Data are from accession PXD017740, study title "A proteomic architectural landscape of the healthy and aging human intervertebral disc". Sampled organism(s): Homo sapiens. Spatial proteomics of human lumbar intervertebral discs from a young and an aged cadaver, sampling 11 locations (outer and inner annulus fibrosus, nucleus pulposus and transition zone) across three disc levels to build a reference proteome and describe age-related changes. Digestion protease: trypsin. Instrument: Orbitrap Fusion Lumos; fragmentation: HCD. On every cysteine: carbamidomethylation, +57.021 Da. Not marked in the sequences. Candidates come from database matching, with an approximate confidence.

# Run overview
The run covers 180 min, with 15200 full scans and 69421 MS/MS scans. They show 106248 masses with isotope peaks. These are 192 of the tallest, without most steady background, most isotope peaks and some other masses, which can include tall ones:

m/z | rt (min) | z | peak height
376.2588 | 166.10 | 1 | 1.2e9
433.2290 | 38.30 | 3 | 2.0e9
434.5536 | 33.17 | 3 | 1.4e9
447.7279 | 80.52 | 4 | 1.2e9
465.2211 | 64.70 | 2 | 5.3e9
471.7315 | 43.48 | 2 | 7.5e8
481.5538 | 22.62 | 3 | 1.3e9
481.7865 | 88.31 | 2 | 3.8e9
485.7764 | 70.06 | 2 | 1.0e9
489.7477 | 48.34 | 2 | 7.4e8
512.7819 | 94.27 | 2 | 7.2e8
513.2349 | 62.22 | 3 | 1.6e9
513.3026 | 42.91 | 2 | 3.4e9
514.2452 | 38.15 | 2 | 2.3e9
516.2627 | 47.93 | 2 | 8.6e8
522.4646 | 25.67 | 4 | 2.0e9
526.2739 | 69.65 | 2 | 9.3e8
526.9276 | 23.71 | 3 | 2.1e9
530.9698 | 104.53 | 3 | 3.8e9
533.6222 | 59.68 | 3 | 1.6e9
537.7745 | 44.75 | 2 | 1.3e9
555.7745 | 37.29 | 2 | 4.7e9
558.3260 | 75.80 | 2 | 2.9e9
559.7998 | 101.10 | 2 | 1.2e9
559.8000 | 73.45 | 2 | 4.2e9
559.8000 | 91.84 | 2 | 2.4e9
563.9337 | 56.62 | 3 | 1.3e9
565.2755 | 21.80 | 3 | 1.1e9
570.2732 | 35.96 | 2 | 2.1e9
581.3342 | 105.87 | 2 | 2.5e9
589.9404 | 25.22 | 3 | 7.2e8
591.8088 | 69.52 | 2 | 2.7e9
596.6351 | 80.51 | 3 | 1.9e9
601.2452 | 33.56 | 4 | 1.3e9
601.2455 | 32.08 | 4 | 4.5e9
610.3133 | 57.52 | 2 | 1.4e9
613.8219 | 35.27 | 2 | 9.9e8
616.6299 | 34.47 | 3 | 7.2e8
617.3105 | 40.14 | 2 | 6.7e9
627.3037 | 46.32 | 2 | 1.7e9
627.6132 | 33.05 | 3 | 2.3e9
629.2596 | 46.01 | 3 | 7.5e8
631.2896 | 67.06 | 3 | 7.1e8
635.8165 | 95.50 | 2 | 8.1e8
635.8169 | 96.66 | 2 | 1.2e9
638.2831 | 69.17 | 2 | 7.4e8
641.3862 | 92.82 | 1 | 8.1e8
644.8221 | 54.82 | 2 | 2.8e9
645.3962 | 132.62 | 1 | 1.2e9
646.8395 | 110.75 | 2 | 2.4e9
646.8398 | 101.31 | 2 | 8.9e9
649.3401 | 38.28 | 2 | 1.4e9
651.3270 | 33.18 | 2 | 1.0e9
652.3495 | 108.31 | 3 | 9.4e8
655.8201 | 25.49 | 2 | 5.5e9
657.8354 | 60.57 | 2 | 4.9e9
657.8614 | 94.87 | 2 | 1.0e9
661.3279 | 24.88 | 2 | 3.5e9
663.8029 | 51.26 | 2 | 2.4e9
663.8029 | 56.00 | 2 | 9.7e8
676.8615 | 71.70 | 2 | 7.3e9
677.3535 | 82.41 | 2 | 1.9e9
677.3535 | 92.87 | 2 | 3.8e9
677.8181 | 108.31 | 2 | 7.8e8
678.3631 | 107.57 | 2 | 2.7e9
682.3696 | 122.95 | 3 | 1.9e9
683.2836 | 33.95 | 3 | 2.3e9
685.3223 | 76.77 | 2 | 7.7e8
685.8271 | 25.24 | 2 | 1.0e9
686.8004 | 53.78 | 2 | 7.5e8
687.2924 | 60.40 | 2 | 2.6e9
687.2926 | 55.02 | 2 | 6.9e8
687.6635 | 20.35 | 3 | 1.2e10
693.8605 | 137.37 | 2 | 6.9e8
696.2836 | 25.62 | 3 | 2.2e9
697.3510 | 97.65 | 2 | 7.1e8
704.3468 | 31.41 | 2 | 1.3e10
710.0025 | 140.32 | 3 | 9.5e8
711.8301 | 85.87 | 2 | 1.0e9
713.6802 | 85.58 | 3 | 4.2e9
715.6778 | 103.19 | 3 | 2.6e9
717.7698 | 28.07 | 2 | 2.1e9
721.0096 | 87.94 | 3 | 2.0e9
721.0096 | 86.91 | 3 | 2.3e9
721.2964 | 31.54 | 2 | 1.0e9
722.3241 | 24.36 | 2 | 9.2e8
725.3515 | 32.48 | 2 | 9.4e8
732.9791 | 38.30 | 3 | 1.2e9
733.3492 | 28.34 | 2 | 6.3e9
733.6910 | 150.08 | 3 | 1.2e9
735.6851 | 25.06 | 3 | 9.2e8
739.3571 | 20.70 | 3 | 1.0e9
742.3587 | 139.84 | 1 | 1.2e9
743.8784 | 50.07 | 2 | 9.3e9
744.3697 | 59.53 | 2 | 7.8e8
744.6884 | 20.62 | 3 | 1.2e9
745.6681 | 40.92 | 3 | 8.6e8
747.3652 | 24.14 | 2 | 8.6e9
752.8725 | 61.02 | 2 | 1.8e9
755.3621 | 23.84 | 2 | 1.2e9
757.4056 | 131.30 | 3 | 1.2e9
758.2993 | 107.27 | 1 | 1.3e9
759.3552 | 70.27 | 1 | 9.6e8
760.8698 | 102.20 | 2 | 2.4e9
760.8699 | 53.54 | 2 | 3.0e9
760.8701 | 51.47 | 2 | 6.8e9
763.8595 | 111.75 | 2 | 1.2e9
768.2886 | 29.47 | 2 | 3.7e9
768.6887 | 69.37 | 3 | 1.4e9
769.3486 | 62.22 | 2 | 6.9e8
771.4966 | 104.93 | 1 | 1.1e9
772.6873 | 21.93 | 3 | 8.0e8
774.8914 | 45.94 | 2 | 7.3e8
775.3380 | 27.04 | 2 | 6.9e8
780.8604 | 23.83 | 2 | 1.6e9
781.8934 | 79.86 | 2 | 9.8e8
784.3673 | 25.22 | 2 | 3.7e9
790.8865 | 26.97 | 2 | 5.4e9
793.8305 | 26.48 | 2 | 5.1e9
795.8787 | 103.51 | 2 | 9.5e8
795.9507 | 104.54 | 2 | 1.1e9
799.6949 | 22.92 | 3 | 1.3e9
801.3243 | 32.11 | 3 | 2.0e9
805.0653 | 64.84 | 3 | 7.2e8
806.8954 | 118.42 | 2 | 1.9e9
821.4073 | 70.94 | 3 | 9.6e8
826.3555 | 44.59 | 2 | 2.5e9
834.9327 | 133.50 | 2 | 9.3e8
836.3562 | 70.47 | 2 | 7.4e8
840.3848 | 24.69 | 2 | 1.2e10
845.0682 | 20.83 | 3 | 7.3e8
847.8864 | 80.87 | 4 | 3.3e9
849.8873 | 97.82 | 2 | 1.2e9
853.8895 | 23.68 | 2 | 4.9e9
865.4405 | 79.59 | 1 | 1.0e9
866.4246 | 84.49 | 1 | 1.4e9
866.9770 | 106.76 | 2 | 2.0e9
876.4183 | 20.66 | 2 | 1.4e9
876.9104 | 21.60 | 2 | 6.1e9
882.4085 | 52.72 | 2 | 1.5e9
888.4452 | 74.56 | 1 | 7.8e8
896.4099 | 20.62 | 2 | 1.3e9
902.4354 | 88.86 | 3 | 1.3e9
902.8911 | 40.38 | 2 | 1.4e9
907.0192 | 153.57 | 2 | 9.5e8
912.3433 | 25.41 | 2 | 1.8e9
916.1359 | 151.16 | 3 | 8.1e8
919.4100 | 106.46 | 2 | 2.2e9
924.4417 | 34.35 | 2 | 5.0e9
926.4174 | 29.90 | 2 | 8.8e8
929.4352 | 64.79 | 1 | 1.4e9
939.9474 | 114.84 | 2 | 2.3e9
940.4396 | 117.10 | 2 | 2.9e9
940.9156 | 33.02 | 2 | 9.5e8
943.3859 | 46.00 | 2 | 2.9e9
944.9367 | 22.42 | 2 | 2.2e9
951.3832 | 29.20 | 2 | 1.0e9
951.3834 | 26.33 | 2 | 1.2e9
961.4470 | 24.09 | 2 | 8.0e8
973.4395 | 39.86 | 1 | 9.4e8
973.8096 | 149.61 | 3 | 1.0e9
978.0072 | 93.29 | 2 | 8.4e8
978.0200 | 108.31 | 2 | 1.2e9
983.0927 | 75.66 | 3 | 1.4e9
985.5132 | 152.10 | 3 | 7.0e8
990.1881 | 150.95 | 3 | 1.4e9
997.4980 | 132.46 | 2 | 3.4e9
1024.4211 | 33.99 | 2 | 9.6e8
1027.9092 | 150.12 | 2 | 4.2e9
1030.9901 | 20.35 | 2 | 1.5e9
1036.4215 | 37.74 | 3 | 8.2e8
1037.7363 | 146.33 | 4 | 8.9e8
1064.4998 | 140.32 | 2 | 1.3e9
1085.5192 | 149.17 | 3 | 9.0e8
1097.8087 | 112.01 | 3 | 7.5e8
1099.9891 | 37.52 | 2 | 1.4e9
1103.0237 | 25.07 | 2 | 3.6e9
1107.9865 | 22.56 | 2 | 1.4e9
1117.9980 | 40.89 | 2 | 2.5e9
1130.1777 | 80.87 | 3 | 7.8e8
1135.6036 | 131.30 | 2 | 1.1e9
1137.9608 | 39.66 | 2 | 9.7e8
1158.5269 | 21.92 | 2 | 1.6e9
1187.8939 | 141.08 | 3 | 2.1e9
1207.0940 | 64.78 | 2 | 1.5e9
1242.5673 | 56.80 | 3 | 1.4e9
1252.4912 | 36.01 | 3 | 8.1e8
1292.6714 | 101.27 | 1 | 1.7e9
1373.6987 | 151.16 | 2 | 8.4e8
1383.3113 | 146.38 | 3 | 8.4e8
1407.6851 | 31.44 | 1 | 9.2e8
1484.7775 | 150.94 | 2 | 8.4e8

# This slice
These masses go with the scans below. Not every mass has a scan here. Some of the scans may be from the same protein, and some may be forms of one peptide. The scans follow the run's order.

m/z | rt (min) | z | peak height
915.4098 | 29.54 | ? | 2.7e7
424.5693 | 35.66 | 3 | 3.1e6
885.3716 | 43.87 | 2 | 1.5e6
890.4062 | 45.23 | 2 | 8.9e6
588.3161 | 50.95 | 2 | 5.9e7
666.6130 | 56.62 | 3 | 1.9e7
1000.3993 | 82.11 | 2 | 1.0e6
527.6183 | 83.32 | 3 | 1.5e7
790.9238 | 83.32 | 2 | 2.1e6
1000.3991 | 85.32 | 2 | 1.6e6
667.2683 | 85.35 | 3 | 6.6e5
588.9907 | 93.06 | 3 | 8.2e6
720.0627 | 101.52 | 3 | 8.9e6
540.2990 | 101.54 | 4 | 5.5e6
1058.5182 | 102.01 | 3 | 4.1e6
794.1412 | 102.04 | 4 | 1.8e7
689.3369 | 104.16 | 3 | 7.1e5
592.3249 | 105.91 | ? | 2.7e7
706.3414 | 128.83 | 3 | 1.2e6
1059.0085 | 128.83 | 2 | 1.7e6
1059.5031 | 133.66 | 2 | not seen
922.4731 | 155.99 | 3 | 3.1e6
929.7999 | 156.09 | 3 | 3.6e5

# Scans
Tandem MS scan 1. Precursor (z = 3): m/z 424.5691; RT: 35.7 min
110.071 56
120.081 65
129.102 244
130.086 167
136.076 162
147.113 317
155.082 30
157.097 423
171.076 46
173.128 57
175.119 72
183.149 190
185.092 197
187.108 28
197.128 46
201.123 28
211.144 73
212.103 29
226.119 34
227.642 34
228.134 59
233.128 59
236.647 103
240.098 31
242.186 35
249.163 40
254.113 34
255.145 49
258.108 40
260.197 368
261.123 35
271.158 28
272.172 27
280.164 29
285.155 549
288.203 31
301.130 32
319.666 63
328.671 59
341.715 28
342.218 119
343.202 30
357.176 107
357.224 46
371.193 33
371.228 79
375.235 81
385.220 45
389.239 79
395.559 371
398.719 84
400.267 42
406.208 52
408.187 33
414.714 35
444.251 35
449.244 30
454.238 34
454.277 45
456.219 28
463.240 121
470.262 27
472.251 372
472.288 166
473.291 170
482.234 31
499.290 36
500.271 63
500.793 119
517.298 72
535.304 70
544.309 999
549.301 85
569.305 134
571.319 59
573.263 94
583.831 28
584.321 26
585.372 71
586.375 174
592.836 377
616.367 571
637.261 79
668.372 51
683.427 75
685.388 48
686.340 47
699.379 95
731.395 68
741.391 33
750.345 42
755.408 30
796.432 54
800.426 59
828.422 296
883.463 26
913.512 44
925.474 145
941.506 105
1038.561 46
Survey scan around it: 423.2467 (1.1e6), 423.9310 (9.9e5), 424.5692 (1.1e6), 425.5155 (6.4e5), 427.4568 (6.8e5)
Sequence: SPSIRN(deam)VQELK, 0.99
Assignments: 129.102 is y1-H2O | 130.086 is y1-NH3 | 147.113 is y1 | 157.097 is a2 | 173.128 is internal SI-CO | 185.092 is b2 | 201.123 is internal SI | 228.134 is internal VQ | 240.098 is internal QE-H2O | 242.186 is y2-H2O | 254.113 is b3-H2O | 258.108 is internal QE | 260.197 is y2 | 271.158 is b5++ | 319.666 is b6-H2O++ | 328.671 is b6++ | 357.176 is internal VQE | 357.224 is internal SIR | 371.193 is internal QEL | 371.228 is y3-H2O | 385.220 is internal IRN(deam) | 389.239 is y3 | 395.559 is y10+++ | 444.251 is y7++ | 454.277 is internal PSIR | 470.262 is internal VQEL | 472.251 is internal SIRN(deam) | 499.290 is y4-H2O | 500.271 is y4-NH3 | 500.793 is y8++ | 517.298 is y4 | 535.304 is y9-H2O++ | 544.309 is y9++ | 569.305 is internal PSIRN(deam) | 583.831 is y10-H2O++ | 584.321 is y10-NH3++ | 592.836 is y10++ | 616.367 is y5 | 668.372 is internal PSIRN(deam)V | 731.395 is y6 | 755.408 is b7 | 883.463 is b8

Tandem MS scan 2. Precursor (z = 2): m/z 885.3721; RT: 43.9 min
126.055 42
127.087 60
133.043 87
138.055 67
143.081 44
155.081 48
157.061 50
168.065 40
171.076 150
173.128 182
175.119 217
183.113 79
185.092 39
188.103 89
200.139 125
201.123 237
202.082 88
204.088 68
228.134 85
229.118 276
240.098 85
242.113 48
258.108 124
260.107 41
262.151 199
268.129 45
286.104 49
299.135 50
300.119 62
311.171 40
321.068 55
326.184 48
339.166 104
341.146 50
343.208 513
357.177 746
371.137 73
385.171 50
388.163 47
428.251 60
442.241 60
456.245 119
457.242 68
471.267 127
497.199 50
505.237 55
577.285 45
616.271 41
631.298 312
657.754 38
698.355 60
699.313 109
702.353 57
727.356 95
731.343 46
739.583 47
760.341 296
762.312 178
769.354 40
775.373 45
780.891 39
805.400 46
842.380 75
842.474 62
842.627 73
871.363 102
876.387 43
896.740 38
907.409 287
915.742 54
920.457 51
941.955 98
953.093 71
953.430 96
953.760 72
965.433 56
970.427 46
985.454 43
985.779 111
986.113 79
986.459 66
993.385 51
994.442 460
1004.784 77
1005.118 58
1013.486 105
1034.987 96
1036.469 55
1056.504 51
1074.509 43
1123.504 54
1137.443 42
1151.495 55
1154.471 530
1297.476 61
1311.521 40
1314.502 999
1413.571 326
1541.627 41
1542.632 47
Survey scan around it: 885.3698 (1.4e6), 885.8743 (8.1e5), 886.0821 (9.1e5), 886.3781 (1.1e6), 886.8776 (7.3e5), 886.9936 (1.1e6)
Sequence: VEQVCCSFECQPAR, 0.99
Assignments: 133.043 is imm(C(cam)) | 175.119 is y1 | 200.139 is internal QV-CO | 201.123 is a2 | 228.134 is internal QV | 229.118 is b2 | 240.098 is internal EQ-H2O | 258.108 is internal EQ | 260.107 is internal VC | 321.068 is internal CC | 326.184 is y3-NH3 | 339.166 is b3-H2O | 343.208 is y3 | 357.177 is b3 | 388.163 is internal QVC | 428.251 is a4 | 456.245 is b4 | 471.267 is y4 | 616.271 is b5 | 631.298 is y5 | 657.754 is y10++ | 760.341 is y6 | 762.312 is y12-H2O++ | 907.409 is y7 | 993.385 is b8-NH3 | 994.442 is y8 | 1137.443 is y9-NH3 | 1154.471 is y9 | 1297.476 is y10-NH3 | 1314.502 is y10 | 1413.571 is y11 | 1541.627 is y12 | 1542.632 is y12 isotope

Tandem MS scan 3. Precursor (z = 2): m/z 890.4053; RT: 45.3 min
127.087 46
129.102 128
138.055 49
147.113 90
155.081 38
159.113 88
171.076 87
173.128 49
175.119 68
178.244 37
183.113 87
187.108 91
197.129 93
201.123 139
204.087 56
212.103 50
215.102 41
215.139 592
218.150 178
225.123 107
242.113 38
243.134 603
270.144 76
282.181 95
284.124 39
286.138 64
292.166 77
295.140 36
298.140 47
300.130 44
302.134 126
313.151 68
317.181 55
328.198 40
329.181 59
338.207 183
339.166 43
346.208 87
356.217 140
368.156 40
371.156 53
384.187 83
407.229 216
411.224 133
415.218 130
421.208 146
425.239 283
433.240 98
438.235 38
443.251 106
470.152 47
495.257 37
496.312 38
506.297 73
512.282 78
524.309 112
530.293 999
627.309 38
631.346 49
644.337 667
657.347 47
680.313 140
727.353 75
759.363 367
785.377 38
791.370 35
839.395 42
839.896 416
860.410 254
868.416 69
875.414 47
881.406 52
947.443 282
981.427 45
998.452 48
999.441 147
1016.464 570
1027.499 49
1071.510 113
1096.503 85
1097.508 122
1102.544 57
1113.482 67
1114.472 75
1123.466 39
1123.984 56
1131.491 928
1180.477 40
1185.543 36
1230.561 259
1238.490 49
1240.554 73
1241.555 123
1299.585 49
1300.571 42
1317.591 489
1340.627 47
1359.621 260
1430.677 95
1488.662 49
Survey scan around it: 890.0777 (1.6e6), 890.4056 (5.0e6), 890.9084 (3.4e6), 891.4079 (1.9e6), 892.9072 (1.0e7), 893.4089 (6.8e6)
Sequence: YKEPCGGLEDAVNEAK, 0.45
Assignments: 129.102 is y1-H2O | 147.113 is y1 | 201.123 is y2-NH3 | 218.150 is y2 | 286.138 is internal DAV | 292.166 is b2 | 329.181 is y3-H2O | 421.208 is b3 | 631.346 is y6 | 680.313 is y13++ | 875.414 is y8 | 881.406 is p-H2O++ | 1027.499 is y10-H2O | 1102.544 is y11 | 1359.621 is y13 | 1488.662 is y14

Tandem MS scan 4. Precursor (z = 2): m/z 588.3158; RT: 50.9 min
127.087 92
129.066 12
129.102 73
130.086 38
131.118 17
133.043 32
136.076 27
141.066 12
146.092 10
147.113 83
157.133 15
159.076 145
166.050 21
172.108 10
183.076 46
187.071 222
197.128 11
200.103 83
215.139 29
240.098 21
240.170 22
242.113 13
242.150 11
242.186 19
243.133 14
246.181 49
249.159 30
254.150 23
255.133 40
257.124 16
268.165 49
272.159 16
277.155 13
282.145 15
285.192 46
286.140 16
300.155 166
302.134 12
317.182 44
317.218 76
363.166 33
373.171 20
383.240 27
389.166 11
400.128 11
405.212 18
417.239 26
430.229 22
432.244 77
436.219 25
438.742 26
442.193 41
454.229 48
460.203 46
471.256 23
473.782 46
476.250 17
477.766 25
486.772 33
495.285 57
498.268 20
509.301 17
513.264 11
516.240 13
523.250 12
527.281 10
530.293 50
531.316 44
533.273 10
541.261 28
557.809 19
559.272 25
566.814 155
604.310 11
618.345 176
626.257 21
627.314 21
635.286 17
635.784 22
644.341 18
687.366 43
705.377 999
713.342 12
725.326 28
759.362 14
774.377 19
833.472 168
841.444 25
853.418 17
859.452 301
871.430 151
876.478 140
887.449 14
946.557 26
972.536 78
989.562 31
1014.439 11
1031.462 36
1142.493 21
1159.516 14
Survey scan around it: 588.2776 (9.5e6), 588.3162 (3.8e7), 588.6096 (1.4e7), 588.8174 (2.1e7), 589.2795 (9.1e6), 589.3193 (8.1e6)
Sequence: DALK(carb)SSVDAVK, 0.90
Assignments: 129.102 is y1-H2O | 130.086 is y1-NH3 | 147.113 is y1 | 159.076 is a2 | 187.071 is b2 | 246.181 is y2 | 272.159 is a3 | 282.145 is b3-H2O | 285.192 is internal LK(carb) | 286.140 is internal VDA | 300.155 is b3 | 302.134 is internal SVD | 317.218 is y3 | 373.171 is internal SVDA | 389.166 is internal SSVD | 430.229 is y8-NH3++ | 432.244 is y4 | 438.742 is y8++ | 454.229 is b4-NH3 | 471.256 is b4 | 486.772 is y9-NH3++ | 495.285 is y9++ | 531.316 is y5 | 541.261 is b5-NH3 | 618.345 is y6 | 627.314 is b6-H2O | 687.366 is y7-H2O | 705.377 is y7 | 859.452 is y8-NH3 | 876.478 is y8 | 972.536 is y9-NH3 | 989.562 is y9

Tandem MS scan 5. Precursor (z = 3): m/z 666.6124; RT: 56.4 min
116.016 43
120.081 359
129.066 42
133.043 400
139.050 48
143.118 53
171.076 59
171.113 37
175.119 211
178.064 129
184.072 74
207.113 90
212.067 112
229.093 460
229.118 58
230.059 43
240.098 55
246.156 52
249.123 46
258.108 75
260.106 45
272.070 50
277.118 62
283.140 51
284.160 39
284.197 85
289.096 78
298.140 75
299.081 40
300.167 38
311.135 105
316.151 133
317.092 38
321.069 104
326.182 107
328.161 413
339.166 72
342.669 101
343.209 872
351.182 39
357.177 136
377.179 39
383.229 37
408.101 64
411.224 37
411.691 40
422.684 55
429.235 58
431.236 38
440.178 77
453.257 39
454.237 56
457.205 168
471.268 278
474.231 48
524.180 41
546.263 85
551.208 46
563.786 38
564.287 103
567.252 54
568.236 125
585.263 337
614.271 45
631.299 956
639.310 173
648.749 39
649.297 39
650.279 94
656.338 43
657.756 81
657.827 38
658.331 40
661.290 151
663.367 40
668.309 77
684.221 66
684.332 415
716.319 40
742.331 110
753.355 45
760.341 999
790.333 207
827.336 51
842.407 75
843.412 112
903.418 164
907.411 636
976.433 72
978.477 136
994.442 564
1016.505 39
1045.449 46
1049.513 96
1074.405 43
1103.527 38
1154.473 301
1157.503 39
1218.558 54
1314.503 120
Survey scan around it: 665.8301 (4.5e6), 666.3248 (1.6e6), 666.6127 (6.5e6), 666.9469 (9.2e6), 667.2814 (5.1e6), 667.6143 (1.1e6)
Compared with scan 2, the neutral mass is about 228.09 Da heavier. Recurring here: that scan's y4, y5, y6, y7, y8, y9, y10 and y10++. Shifted by that mass: that scan's b2 to 457.205 (b4 here), b3 to 585.263 (b5 here), b4 to 684.332 (b6 here).
Sequence: NNVEQVCCSFECQPAR, 0.99
Assignments: 120.081 is imm(F) | 133.043 is imm(C(cam)) | 175.119 is y1 | 212.067 is b2-NH3 | 229.093 is b2 | 229.118 is internal VE | 240.098 is internal EQ-H2O | 246.156 is y2 | 249.123 is internal FE-CO | 258.108 is internal EQ | 260.106 is internal VC | 277.118 is internal FE | 289.096 is internal CQ | 300.167 is a3 | 311.135 is b3-NH3 | 316.151 is y5++ | 321.069 is internal CC | 326.182 is y3-NH3 | 328.161 is b3 | 339.166 is internal VEQ-H2O | 343.209 is y3 | 357.177 is internal VEQ | 408.101 is internal CCS | 440.178 is b4-NH3 | 453.257 is y4-H2O | 454.237 is y4-NH3 | 457.205 is b4 | 471.268 is y4 | 524.180 is internal CSFE | 567.252 is b5-H2O | 568.236 is b5-NH3 | 585.263 is b5 | 614.271 is y5-NH3 | 631.299 is y5 | 648.749 is y10-H2O++ | 656.338 is a6 | 657.756 is y10++ | 684.332 is b6 | 742.331 is y6-H2O | 760.341 is y6 | 827.336 is b7-NH3 | 907.411 is y7 | 976.433 is y8-H2O | 994.442 is y8 | 1074.405 is b9-NH3 | 1154.473 is y9 | 1314.503 is y10

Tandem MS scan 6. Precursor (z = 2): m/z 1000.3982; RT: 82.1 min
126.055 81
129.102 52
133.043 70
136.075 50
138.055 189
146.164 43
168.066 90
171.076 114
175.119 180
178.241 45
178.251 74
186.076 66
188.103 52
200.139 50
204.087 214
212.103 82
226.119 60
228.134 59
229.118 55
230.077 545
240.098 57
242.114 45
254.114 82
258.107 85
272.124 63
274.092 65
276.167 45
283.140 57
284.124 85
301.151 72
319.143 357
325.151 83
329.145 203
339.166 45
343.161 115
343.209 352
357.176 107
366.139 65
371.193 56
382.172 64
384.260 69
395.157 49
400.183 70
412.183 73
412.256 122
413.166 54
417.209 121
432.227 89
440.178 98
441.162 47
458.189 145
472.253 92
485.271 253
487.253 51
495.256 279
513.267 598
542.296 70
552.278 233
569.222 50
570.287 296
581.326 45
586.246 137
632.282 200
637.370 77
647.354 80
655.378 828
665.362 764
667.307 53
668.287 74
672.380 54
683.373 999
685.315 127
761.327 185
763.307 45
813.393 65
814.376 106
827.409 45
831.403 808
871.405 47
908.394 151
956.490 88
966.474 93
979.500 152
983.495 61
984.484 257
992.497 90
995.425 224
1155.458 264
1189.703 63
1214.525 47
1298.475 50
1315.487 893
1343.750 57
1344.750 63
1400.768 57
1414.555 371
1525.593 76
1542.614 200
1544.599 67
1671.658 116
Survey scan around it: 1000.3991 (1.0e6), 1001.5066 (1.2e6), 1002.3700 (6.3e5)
Sequence: NN(deam)VEQVCCSFECQ(deam)PAR, 0.85; N(deam)NVEQVCCSFECQ(deam)PAR, 0.15
Assignments (top candidate): 133.043 is imm(C(cam)) | 175.119 is y1 | 230.077 is b2 | 301.151 is a3 | 329.145 is b3 | 339.166 is internal VEQ-H2O | 343.209 is y3 | 357.176 is internal VEQ | 440.178 is b4-H2O | 441.162 is b4-NH3 | 458.189 is b4 | 472.253 is y4 | 569.222 is b5-NH3 | 586.246 is b5 | 632.282 is y5 | 667.307 is b6-H2O | 668.287 is b6-NH3 | 685.315 is b6 | 761.327 is y6 | 908.394 is y7 | 995.425 is y8 | 1155.458 is y9 | 1315.487 is y10 | 1414.555 is y11 | 1525.593 is y12-NH3 | 1542.614 is y12 | 1671.658 is y13

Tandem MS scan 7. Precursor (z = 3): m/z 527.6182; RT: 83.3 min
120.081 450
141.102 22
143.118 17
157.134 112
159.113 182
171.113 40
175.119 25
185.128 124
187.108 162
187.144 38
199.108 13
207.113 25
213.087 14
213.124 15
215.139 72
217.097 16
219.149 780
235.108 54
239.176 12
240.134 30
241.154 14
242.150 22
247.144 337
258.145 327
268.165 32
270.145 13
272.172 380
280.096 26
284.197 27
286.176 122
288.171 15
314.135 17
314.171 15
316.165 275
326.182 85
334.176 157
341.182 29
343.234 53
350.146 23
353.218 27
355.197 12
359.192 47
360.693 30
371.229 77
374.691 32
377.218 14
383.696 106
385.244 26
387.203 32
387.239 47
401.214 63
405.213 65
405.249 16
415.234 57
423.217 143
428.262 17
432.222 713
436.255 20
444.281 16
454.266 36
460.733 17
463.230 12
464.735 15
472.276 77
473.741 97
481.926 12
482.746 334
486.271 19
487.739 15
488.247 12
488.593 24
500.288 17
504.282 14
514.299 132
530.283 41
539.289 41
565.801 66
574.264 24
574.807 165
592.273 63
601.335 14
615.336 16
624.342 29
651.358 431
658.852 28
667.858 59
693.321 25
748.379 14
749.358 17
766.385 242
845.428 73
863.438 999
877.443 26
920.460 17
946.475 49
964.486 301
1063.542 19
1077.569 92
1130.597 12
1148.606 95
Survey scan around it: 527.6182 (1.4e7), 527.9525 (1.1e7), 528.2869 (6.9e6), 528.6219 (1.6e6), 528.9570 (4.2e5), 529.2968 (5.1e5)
Sequence: VFSVAITPDHLEPR, 0.99
Assignments: 120.081 is imm(F) | 143.118 is internal VA-CO | 157.134 is internal AI-CO | 159.113 is internal SV-CO | 171.113 is internal VA | 175.119 is y1 | 185.128 is internal AI | 187.108 is internal SV | 187.144 is internal IT-CO | 199.108 is internal TP | 207.113 is internal FS-CO | 213.087 is internal PD | 215.139 is internal IT | 217.097 is internal FS-H2O | 219.149 is a2 | 235.108 is internal FS | 240.134 is internal SVA-H2O | 247.144 is b2 | 258.145 is internal SVA | 268.165 is internal AIT-H2O | 272.172 is y2 | 284.197 is internal VAI | 286.176 is internal AIT | 314.135 is internal TPD | 316.165 is b3-H2O | 326.182 is y5++ | 334.176 is b3 | 350.146 is internal PDH | 371.229 is internal SVAI | 374.691 is y6-H2O++ | 383.696 is y6++ | 385.244 is internal VAIT | 401.214 is y3 | 405.213 is internal FSVA | 415.234 is b4-H2O | 423.217 is y7-H2O++ | 432.222 is y7++ | 463.230 is internal PDHL | 473.741 is y8-H2O++ | 482.746 is y8++ | 486.271 is b5-H2O | 504.282 is b5 | 514.299 is y4 | 530.283 is y9-H2O++ | 539.289 is y9++ | 565.801 is y10-H2O++ | 574.807 is y10++ | 592.273 is internal PDHLE | 615.336 is y11-H2O++ | 624.342 is y11++ | 651.358 is y5 | 658.852 is y12-H2O++ | 667.858 is y12++ | 748.379 is y6-H2O | 749.358 is y6-NH3 | 766.385 is y6 | 845.428 is y7-H2O | 863.438 is y7 | 946.475 is y8-H2O | 964.486 is y8 | 1077.569 is y9 | 1130.597 is y10-H2O | 1148.606 is y10

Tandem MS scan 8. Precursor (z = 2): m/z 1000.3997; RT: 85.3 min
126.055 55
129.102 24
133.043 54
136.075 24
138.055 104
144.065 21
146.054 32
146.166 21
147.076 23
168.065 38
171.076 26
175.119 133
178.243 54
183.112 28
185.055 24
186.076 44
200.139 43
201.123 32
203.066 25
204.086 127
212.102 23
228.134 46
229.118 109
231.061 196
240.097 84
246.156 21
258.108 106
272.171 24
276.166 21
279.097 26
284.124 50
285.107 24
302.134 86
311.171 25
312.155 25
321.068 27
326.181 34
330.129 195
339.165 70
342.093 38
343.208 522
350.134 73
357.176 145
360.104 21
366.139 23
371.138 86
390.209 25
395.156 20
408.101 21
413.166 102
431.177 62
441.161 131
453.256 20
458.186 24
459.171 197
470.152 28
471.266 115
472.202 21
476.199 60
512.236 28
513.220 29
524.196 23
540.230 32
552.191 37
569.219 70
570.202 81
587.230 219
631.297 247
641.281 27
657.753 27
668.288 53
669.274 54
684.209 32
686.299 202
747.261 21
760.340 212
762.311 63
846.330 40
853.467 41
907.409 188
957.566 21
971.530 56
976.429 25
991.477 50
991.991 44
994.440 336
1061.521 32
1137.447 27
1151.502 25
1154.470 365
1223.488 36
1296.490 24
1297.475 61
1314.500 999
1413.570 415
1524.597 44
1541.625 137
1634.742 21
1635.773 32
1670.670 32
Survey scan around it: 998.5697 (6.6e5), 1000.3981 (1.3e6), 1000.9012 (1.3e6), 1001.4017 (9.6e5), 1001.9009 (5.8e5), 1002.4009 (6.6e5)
Compared with scan 5, this peptide measures about 1.97 Da heavier. Recurring here: scan 5's y4, y5, y6, y7, y8, y9, y10 and y10++. Shifted by that mass: that scan's b2 to 231.061, b3 to 330.129, b4 to 459.171, b5 to 587.230, b6 to 686.299.
Sequence: N(deam)N(deam)VEQVCCSFECQPAR, 0.99
Assignments: 133.043 is imm(C(cam)) | 175.119 is y1 | 200.139 is internal QV-CO | 201.123 is internal VE-CO | 203.066 is a2 | 228.134 is internal QV | 229.118 is internal VE | 231.061 is b2 | 240.097 is internal EQ-H2O | 246.156 is y2 | 258.108 is internal EQ | 302.134 is a3 | 321.068 is internal CC | 326.181 is y3-NH3 | 330.129 is b3 | 339.165 is internal VEQ-H2O | 343.208 is y3 | 357.176 is internal VEQ | 408.101 is internal CCS | 431.177 is a4 | 441.161 is b4-H2O | 453.256 is y4-H2O | 459.171 is b4 | 471.266 is y4 | 472.202 is internal N(deam)VEQ | 569.219 is b5-H2O | 570.202 is b5-NH3 | 587.230 is b5 | 631.297 is y5 | 657.753 is y10++ | 668.288 is b6-H2O | 669.274 is b6-NH3 | 686.299 is b6 | 760.340 is y6 | 762.311 is y12-H2O++ | 846.330 is b7 | 907.409 is y7 | 976.429 is y8-H2O | 994.440 is y8 | 1137.447 is y9-NH3 | 1154.470 is y9 | 1296.490 is y10-H2O | 1297.475 is y10-NH3 | 1314.500 is y10 | 1413.570 is y11 | 1524.597 is y12-NH3 | 1541.625 is y12 | 1670.670 is y13

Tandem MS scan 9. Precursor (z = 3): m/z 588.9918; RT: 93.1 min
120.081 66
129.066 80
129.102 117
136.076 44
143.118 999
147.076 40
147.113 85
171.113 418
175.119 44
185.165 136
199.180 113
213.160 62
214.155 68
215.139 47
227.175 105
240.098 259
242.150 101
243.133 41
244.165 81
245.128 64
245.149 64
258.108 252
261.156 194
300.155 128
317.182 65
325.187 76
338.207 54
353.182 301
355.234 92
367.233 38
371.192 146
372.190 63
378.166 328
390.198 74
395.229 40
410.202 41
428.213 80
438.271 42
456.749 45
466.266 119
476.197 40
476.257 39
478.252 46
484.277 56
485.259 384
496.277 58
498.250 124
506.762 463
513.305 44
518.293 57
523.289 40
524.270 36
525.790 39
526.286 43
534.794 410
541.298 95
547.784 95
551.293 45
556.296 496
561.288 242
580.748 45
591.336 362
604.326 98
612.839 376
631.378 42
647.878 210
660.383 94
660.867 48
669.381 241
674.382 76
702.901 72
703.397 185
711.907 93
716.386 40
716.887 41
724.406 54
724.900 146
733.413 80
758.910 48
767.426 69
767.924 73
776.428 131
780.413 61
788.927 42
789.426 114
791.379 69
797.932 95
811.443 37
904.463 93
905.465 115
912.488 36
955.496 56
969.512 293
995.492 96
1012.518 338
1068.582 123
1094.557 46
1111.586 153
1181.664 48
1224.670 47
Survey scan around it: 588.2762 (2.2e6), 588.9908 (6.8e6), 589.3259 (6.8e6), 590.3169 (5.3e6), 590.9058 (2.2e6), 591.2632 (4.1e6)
Sequence: GLEQLLVGGSHLK(carb)ENK, 0.60
Assignments: 129.102 is y1-H2O | 143.118 is a2 | 147.113 is y1 | 171.113 is b2 | 185.165 is internal LV-CO | 199.180 is internal LL-CO | 213.160 is internal LV | 214.155 is internal QL-CO | 215.139 is internal LE-CO | 227.175 is internal LL | 240.098 is internal EQ-H2O | 242.150 is internal QL | 243.133 is internal LE | 258.108 is internal EQ | 261.156 is y2 | 300.155 is b3 | 353.182 is internal LEQ-H2O | 355.234 is internal QLL | 371.192 is internal LEQ | 372.190 is y3-H2O | 390.198 is y3 | 410.202 is b4-H2O | 428.213 is b4 | 478.252 is y8++ | 484.277 is internal LEQL | 498.250 is y9-NH3++ | 506.762 is y9++ | 513.305 is a5 | 523.289 is b5-H2O | 524.270 is b5-NH3 | 541.298 is b5 | 547.784 is y10-NH3++ | 551.293 is internal HLK(carb)E | 556.296 is y10++ | 604.326 is y11-NH3++ | 612.839 is y11++ | 660.867 is y12-NH3++ | 669.381 is y12++ | 674.382 is y5 | 724.406 is y13-H2O++ | 724.900 is y13-NH3++ | 733.413 is y13++ | 788.927 is y14-H2O++ | 789.426 is y14-NH3++ | 797.932 is y14++ | 811.443 is y6 | 955.496 is y8 | 995.492 is y9-NH3 | 1012.518 is y9 | 1094.557 is y10-NH3 | 1111.586 is y10 | 1224.670 is y11

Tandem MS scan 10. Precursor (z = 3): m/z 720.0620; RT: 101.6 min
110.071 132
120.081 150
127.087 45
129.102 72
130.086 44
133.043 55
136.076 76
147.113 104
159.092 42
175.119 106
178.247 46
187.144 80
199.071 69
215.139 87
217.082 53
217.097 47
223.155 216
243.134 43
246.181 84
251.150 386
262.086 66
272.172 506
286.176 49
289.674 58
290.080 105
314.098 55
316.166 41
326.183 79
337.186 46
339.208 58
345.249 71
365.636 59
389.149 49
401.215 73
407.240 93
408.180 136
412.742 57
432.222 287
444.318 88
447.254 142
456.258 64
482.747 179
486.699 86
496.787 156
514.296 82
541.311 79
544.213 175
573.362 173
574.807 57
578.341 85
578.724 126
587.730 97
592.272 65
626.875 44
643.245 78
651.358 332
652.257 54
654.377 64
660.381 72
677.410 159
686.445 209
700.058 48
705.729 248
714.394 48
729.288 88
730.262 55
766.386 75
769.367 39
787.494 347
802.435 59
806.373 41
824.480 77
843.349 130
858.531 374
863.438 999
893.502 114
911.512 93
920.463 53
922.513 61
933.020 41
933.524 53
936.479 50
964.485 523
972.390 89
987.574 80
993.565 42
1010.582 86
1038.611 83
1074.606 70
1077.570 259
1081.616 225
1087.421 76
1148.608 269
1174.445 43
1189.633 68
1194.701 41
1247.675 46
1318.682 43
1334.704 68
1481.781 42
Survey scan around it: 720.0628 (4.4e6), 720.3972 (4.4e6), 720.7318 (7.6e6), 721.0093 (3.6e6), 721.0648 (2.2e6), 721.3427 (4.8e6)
Compared with scan 7, this peptide measures about 577.33 Da heavier. The peaks in common include that scan's y6, y7, y7++, y8, y8++, y9, y10 and y10++. Shifted by that mass: that scan's b2 to 824.480 (b7 here), b3 to 911.512 (b8 here), b5 to 1081.616 (b10 here).
Sequence: HLGVK(carb)VFSVAITPDHLEPR, 0.90
Assignments: 110.071 is imm(H) | 120.081 is imm(F) | 175.119 is y1 | 187.144 is internal IT-CO | 215.139 is internal IT | 223.155 is a2 | 243.134 is internal LE | 251.150 is b2 | 272.172 is y2 | 286.176 is internal AIT | 289.674 is b5++ | 326.183 is y5++ | 339.208 is b6++ | 401.215 is y3 | 407.240 is b4 | 412.742 is b7++ | 432.222 is y7++ | 447.254 is b8-H2O++ | 456.258 is b8++ | 482.747 is y8++ | 496.787 is b9-H2O++ | 514.296 is y4 | 541.311 is b10++ | 574.807 is y10++ | 578.341 is b5 | 592.272 is internal PDHLE | 651.358 is y5 | 660.381 is b6-NH3 | 677.410 is b6 | 714.394 is p-NH3+++ | 766.386 is y6 | 824.480 is b7 | 863.438 is y7 | 893.502 is b8-H2O | 911.512 is b8 | 964.485 is y8 | 1010.582 is b9 | 1077.570 is y9 | 1081.616 is b10 | 1148.608 is y10 | 1194.701 is b11 | 1247.675 is y11 | 1334.704 is y12 | 1481.781 is y13

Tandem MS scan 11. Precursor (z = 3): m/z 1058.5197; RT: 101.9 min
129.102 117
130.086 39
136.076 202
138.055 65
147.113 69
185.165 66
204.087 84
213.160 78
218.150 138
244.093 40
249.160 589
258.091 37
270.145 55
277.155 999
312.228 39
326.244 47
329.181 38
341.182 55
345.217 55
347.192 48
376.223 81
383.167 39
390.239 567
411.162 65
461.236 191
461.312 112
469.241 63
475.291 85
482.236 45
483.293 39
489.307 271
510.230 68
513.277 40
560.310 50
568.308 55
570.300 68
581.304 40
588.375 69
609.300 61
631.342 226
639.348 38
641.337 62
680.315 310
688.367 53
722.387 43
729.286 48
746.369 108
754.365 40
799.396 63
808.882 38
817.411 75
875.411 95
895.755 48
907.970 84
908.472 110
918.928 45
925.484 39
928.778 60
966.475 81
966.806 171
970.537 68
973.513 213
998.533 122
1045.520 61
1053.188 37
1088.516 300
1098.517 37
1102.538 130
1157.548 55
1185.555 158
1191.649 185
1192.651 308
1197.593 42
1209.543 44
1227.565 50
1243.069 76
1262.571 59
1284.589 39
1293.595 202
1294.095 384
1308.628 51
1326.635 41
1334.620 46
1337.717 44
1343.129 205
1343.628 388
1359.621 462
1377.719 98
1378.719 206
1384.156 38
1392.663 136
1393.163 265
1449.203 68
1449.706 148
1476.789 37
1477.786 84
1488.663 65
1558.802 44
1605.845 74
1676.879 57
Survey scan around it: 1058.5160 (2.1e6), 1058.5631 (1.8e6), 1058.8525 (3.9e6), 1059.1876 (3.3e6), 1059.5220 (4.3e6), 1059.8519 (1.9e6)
Sequence: YLIVVTDGHPLEGYKEPCGGLEDAVNEAK, 0.99
Assignments: 129.102 is y1-H2O | 130.086 is y1-NH3 | 136.076 is imm(Y) | 147.113 is y1 | 185.165 is internal IV-CO | 213.160 is internal IV | 218.150 is y2 | 244.093 is internal NE | 249.160 is a2 | 258.091 is internal PC | 277.155 is b2 | 312.228 is internal IVV | 326.244 is internal LIV | 329.181 is y3-H2O | 347.192 is y3 | 390.239 is b3 | 411.162 is internal TDGH | 461.236 is y4 | 461.312 is a4 | 489.307 is b4 | 560.310 is y5 | 588.375 is b5 | 631.342 is y6 | 680.315 is y13++ | 688.367 is internal PLEGYK | 746.369 is y7 | 808.882 is y15++ | 875.411 is y8 | 907.970 is b16++ | 908.472 is b16++ isotope | 918.928 is y17++ | 928.778 is y26+++ | 966.475 is y27+++ | 966.806 is y27+++ isotope | 970.537 is a9 | 998.533 is b9 | 1045.520 is y10 | 1088.516 is y20++ | 1102.538 is y11 | 1185.555 is y22++ | 1243.069 is y23++ | 1262.571 is y12 | 1284.589 is y24-H2O++ | 1293.595 is y24++ | 1294.095 is y24++ isotope | 1334.620 is y25-NH3++ | 1337.717 is b12 | 1343.129 is y25++ | 1343.628 is y25++ isotope | 1359.621 is y13 | 1384.156 is y26-NH3++ | 1392.663 is y26++ | 1393.163 is y26++ isotope | 1449.203 is y27++ | 1449.706 is y27++ isotope | 1488.663 is y14

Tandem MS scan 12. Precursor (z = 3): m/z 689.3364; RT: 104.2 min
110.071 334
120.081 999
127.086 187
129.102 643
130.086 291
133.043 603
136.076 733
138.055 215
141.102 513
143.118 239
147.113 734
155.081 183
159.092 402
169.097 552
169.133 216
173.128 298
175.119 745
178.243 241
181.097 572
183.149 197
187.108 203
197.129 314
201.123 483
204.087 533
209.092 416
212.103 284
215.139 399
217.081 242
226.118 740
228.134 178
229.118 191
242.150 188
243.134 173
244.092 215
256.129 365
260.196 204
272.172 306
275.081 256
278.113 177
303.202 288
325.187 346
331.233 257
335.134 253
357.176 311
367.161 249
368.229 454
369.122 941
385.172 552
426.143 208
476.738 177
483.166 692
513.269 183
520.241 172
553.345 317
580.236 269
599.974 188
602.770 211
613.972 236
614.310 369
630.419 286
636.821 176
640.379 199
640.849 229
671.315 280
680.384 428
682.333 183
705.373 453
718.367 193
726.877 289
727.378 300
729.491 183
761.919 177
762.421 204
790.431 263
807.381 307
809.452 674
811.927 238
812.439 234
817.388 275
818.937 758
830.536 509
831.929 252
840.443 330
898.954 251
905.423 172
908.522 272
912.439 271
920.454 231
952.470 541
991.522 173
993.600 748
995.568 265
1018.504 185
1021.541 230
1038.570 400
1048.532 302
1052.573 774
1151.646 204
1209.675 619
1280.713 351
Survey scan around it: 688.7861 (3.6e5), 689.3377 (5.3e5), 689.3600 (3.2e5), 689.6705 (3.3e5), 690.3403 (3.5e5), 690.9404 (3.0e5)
Sequence: no confident match

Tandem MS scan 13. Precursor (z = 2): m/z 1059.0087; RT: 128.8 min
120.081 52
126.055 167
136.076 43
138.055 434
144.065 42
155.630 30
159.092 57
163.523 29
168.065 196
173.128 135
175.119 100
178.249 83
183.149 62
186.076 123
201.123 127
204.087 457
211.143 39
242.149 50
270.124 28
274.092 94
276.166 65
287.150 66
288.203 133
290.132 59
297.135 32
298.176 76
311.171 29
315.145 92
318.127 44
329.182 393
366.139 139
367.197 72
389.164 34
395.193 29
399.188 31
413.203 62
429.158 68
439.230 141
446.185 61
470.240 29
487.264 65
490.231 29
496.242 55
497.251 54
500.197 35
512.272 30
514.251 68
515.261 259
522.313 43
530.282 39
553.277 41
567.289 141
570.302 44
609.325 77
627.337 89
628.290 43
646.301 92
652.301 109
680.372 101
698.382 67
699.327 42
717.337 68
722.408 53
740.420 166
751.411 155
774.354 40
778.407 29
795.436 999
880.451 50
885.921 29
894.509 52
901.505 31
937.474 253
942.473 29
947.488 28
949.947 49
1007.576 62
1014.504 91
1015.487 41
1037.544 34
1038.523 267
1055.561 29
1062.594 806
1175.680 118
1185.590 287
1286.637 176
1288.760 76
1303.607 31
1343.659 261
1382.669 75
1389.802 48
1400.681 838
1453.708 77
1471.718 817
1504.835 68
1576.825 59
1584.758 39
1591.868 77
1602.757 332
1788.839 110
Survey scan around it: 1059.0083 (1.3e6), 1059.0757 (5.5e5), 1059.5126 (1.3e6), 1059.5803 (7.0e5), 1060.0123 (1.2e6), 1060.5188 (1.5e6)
Sequence: SLQWMAGGTFTGEALQYTR, 0.99
Assignments: 120.081 is imm(F) | 136.076 is imm(Y) | 159.092 is imm(W) | 173.128 is a2 | 175.119 is y1 | 201.123 is b2 | 242.149 is internal LQ | 276.166 is y2 | 287.150 is internal QW-CO | 290.132 is internal WM-CO | 311.171 is b3-H2O | 315.145 is internal QW | 318.127 is internal WM | 329.182 is b3 | 389.164 is internal WMA | 439.230 is y3 | 446.185 is internal QWM | 487.264 is a4 | 497.251 is b4-H2O | 515.261 is b4 | 567.289 is y4 | 628.290 is b5-H2O | 646.301 is b5 | 680.372 is y5 | 699.327 is b6-H2O | 717.337 is b6 | 751.411 is y6 | 774.354 is b7 | 880.451 is y7 | 885.921 is y16-H2O++ | 937.474 is y8 | 949.947 is y17-H2O++ | 1015.487 is y18++ | 1038.523 is y9 | 1185.590 is y10 | 1286.637 is y11 | 1343.659 is y12 | 1382.669 is y13-H2O | 1400.681 is y13 | 1453.708 is y14-H2O | 1471.718 is y14 | 1584.758 is y15-H2O | 1602.757 is y15 | 1788.839 is y16

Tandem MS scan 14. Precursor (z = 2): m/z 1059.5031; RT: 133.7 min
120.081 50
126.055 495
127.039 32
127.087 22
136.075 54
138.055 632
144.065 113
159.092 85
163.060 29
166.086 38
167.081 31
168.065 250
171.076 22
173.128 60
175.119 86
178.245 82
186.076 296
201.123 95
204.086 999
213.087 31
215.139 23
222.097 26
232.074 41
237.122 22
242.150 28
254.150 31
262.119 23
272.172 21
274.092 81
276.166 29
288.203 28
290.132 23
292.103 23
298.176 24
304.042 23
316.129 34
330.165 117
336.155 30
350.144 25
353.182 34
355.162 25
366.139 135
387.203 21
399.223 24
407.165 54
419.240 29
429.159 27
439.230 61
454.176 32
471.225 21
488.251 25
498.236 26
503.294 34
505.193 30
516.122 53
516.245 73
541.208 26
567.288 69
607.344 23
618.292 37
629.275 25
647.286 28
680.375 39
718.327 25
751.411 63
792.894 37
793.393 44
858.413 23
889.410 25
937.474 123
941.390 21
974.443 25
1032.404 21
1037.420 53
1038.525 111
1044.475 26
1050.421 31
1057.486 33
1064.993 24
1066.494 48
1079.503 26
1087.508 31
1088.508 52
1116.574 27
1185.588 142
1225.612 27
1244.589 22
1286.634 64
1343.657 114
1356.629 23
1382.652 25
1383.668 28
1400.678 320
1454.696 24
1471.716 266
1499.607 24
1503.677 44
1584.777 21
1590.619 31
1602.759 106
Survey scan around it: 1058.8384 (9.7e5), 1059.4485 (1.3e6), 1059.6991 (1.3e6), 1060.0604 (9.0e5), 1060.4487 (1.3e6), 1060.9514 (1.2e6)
Relative to scan 13, this peptide measures about 0.99 Da heavier. Shared peaks include that scan's y8, y9, y10, y11, y12, y13, y14 and y15. Shifted by that mass: scan 13's b3 to 330.165, b4 to 516.245, b5 to 647.286, b6 to 718.327.
Sequence: SLQ(deam)WMAGGTFTGEALQYTR, 0.99
Assignments: 120.081 is imm(F) | 136.075 is imm(Y) | 159.092 is imm(W) | 173.128 is a2 | 175.119 is y1 | 201.123 is b2 | 276.166 is y2 | 330.165 is b3 | 439.230 is y3 | 488.251 is a4 | 498.236 is b4-H2O | 516.245 is b4 | 567.288 is y4 | 629.275 is b5-H2O | 647.286 is b5 | 680.375 is y5 | 718.327 is b6 | 751.411 is y6 | 937.474 is y8 | 1038.525 is y9 | 1185.588 is y10 | 1286.634 is y11 | 1343.657 is y12 | 1400.678 is y13 | 1454.696 is y14-NH3 | 1471.716 is y14 | 1602.759 is y15

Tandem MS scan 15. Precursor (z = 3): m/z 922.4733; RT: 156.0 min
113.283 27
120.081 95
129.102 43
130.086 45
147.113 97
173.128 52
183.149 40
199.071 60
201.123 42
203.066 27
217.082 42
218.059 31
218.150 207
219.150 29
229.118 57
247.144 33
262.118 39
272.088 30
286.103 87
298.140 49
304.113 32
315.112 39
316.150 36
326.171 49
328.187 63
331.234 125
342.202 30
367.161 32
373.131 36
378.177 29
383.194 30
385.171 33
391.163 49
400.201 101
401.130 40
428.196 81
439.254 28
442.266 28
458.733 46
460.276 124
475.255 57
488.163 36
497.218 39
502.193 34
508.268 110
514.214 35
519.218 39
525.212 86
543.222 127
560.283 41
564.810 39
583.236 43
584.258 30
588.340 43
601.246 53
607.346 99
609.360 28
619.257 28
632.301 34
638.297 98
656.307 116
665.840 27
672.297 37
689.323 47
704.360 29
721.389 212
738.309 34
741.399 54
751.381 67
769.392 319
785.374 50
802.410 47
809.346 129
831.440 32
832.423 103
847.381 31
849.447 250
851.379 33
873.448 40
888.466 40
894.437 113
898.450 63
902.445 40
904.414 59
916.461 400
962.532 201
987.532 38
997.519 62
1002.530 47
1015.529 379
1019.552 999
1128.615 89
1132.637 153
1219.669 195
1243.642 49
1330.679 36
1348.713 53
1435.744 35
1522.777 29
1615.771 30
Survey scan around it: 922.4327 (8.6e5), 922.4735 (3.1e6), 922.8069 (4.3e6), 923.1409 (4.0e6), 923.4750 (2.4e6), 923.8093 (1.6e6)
Sequence: CGPIDLLFVLDSSESIGLQNFEIAK, 0.99
Assignments: 120.081 is imm(F) | 129.102 is y1-H2O | 130.086 is y1-NH3 | 147.113 is y1 | 199.071 is internal SE-H2O | 201.123 is y2-NH3 | 203.066 is internal DS | 217.082 is internal SE | 218.059 is b2 | 218.150 is y2 | 219.150 is internal FV-CO | 229.118 is internal ID | 247.144 is internal FV | 262.118 is internal NF | 286.103 is internal SSE-H2O | 298.140 is internal LDS-H2O | 304.113 is internal SSE | 315.112 is b3 | 316.150 is internal LDS | 326.171 is internal PID | 328.187 is internal VLD | 331.234 is y3 | 342.202 is internal IDL | 383.194 is internal GPID | 391.163 is internal NFE | 400.201 is a4 | 428.196 is b4 | 439.254 is internal PIDL | 442.266 is y4-H2O | 460.276 is y4 | 475.255 is internal FVLD | 519.218 is internal QNFE | 525.212 is b5-H2O | 543.222 is b5 | 607.346 is y5 | 638.297 is b6-H2O | 656.307 is b6 | 704.360 is y6-NH3 | 721.389 is y6 | 741.399 is a7 | 751.381 is b7-H2O | 769.392 is b7 | 831.440 is y7-H2O | 832.423 is y7-NH3 | 849.447 is y7 | 888.466 is a8 | 898.450 is b8-H2O | 916.461 is b8 | 962.532 is y8 | 987.532 is a9 | 997.519 is b9-H2O | 1002.530 is y9-NH3 | 1015.529 is b9 | 1019.552 is y9 | 1128.615 is b10 | 1132.637 is y10 | 1219.669 is y11 | 1243.642 is b11 | 1330.679 is b12 | 1348.713 is y12 | 1435.744 is y13 | 1522.777 is y14 | 1615.771 is b15-H2O

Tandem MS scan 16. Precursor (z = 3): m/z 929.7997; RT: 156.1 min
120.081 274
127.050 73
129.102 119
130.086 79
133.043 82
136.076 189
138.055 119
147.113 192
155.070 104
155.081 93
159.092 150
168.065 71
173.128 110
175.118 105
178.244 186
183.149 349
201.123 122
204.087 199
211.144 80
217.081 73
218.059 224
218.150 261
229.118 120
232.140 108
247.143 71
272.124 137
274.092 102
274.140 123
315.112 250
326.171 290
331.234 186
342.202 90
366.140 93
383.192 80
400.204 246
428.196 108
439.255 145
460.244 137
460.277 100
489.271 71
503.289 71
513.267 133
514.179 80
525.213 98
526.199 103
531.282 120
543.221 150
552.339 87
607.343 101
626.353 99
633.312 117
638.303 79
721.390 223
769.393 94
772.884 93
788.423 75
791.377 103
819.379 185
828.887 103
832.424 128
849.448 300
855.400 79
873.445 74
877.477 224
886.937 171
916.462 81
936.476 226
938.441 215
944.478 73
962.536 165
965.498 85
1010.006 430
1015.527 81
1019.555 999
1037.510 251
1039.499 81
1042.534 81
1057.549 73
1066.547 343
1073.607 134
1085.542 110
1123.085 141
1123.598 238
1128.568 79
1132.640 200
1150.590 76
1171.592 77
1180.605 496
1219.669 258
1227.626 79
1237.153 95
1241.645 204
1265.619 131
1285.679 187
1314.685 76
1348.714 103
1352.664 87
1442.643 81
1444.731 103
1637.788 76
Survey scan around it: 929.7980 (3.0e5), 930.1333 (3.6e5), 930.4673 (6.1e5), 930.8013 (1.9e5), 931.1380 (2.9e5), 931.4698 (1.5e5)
Sequence: not identified

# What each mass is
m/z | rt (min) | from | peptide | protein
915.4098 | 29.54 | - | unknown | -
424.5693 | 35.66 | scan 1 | SPSIRN(deam)VQELK | COL6A1
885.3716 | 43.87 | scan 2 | VEQVCCSFECQPAR | COL6A1
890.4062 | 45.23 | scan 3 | YKEPCGGLEDAVNEAK (only a guess) | COL6A1, if the peptide is right
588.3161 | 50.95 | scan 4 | DALK(carb)SSVDAVK | COL6A1
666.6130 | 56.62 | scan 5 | NNVEQVCCSFECQPAR | COL6A1
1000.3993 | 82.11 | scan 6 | NN(deam)VEQVCCSFECQ(deam)PAR (site uncertain) | COL6A1
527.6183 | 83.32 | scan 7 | VFSVAITPDHLEPR | COL6A1
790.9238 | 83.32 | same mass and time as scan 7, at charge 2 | VFSVAITPDHLEPR | COL6A1
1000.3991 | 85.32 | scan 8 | N(deam)N(deam)VEQVCCSFECQPAR | COL6A1
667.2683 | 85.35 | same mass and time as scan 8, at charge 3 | N(deam)N(deam)VEQVCCSFECQPAR | COL6A1
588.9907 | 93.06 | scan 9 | GLEQLLVGGSHLK(carb)ENK (uncertain) | COL6A1, if the peptide is right
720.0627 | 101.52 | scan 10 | HLGVK(carb)VFSVAITPDHLEPR | COL6A1
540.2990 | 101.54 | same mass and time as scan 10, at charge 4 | HLGVK(carb)VFSVAITPDHLEPR | COL6A1
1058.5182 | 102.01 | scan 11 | YLIVVTDGHPLEGYKEPCGGLEDAVNEAK | COL6A1
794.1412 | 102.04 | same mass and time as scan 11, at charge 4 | YLIVVTDGHPLEGYKEPCGGLEDAVNEAK | COL6A1
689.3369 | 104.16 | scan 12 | unknown | -
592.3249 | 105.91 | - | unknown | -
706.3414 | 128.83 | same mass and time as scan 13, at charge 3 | SLQWMAGGTFTGEALQYTR | COL6A1
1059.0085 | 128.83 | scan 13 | SLQWMAGGTFTGEALQYTR | COL6A1
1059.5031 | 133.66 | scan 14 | SLQ(deam)WMAGGTFTGEALQYTR | COL6A1
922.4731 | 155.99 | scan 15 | CGPIDLLFVLDSSESIGLQNFEIAK | COL6A1
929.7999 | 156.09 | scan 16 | unknown | -

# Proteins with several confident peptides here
- Scans 1, 2, 4, 5, 6, 7, 8, 10, 11, 13, 14 and 15: 9 peptides of Collagen alpha-1(VI) chain (COL6A1, P12109). These scans cover residues 111-121, 152-199, 241-256, 611-635, 678-688 and 693-711 of its 1028 residues. Scans 3 and 9 may belong here too.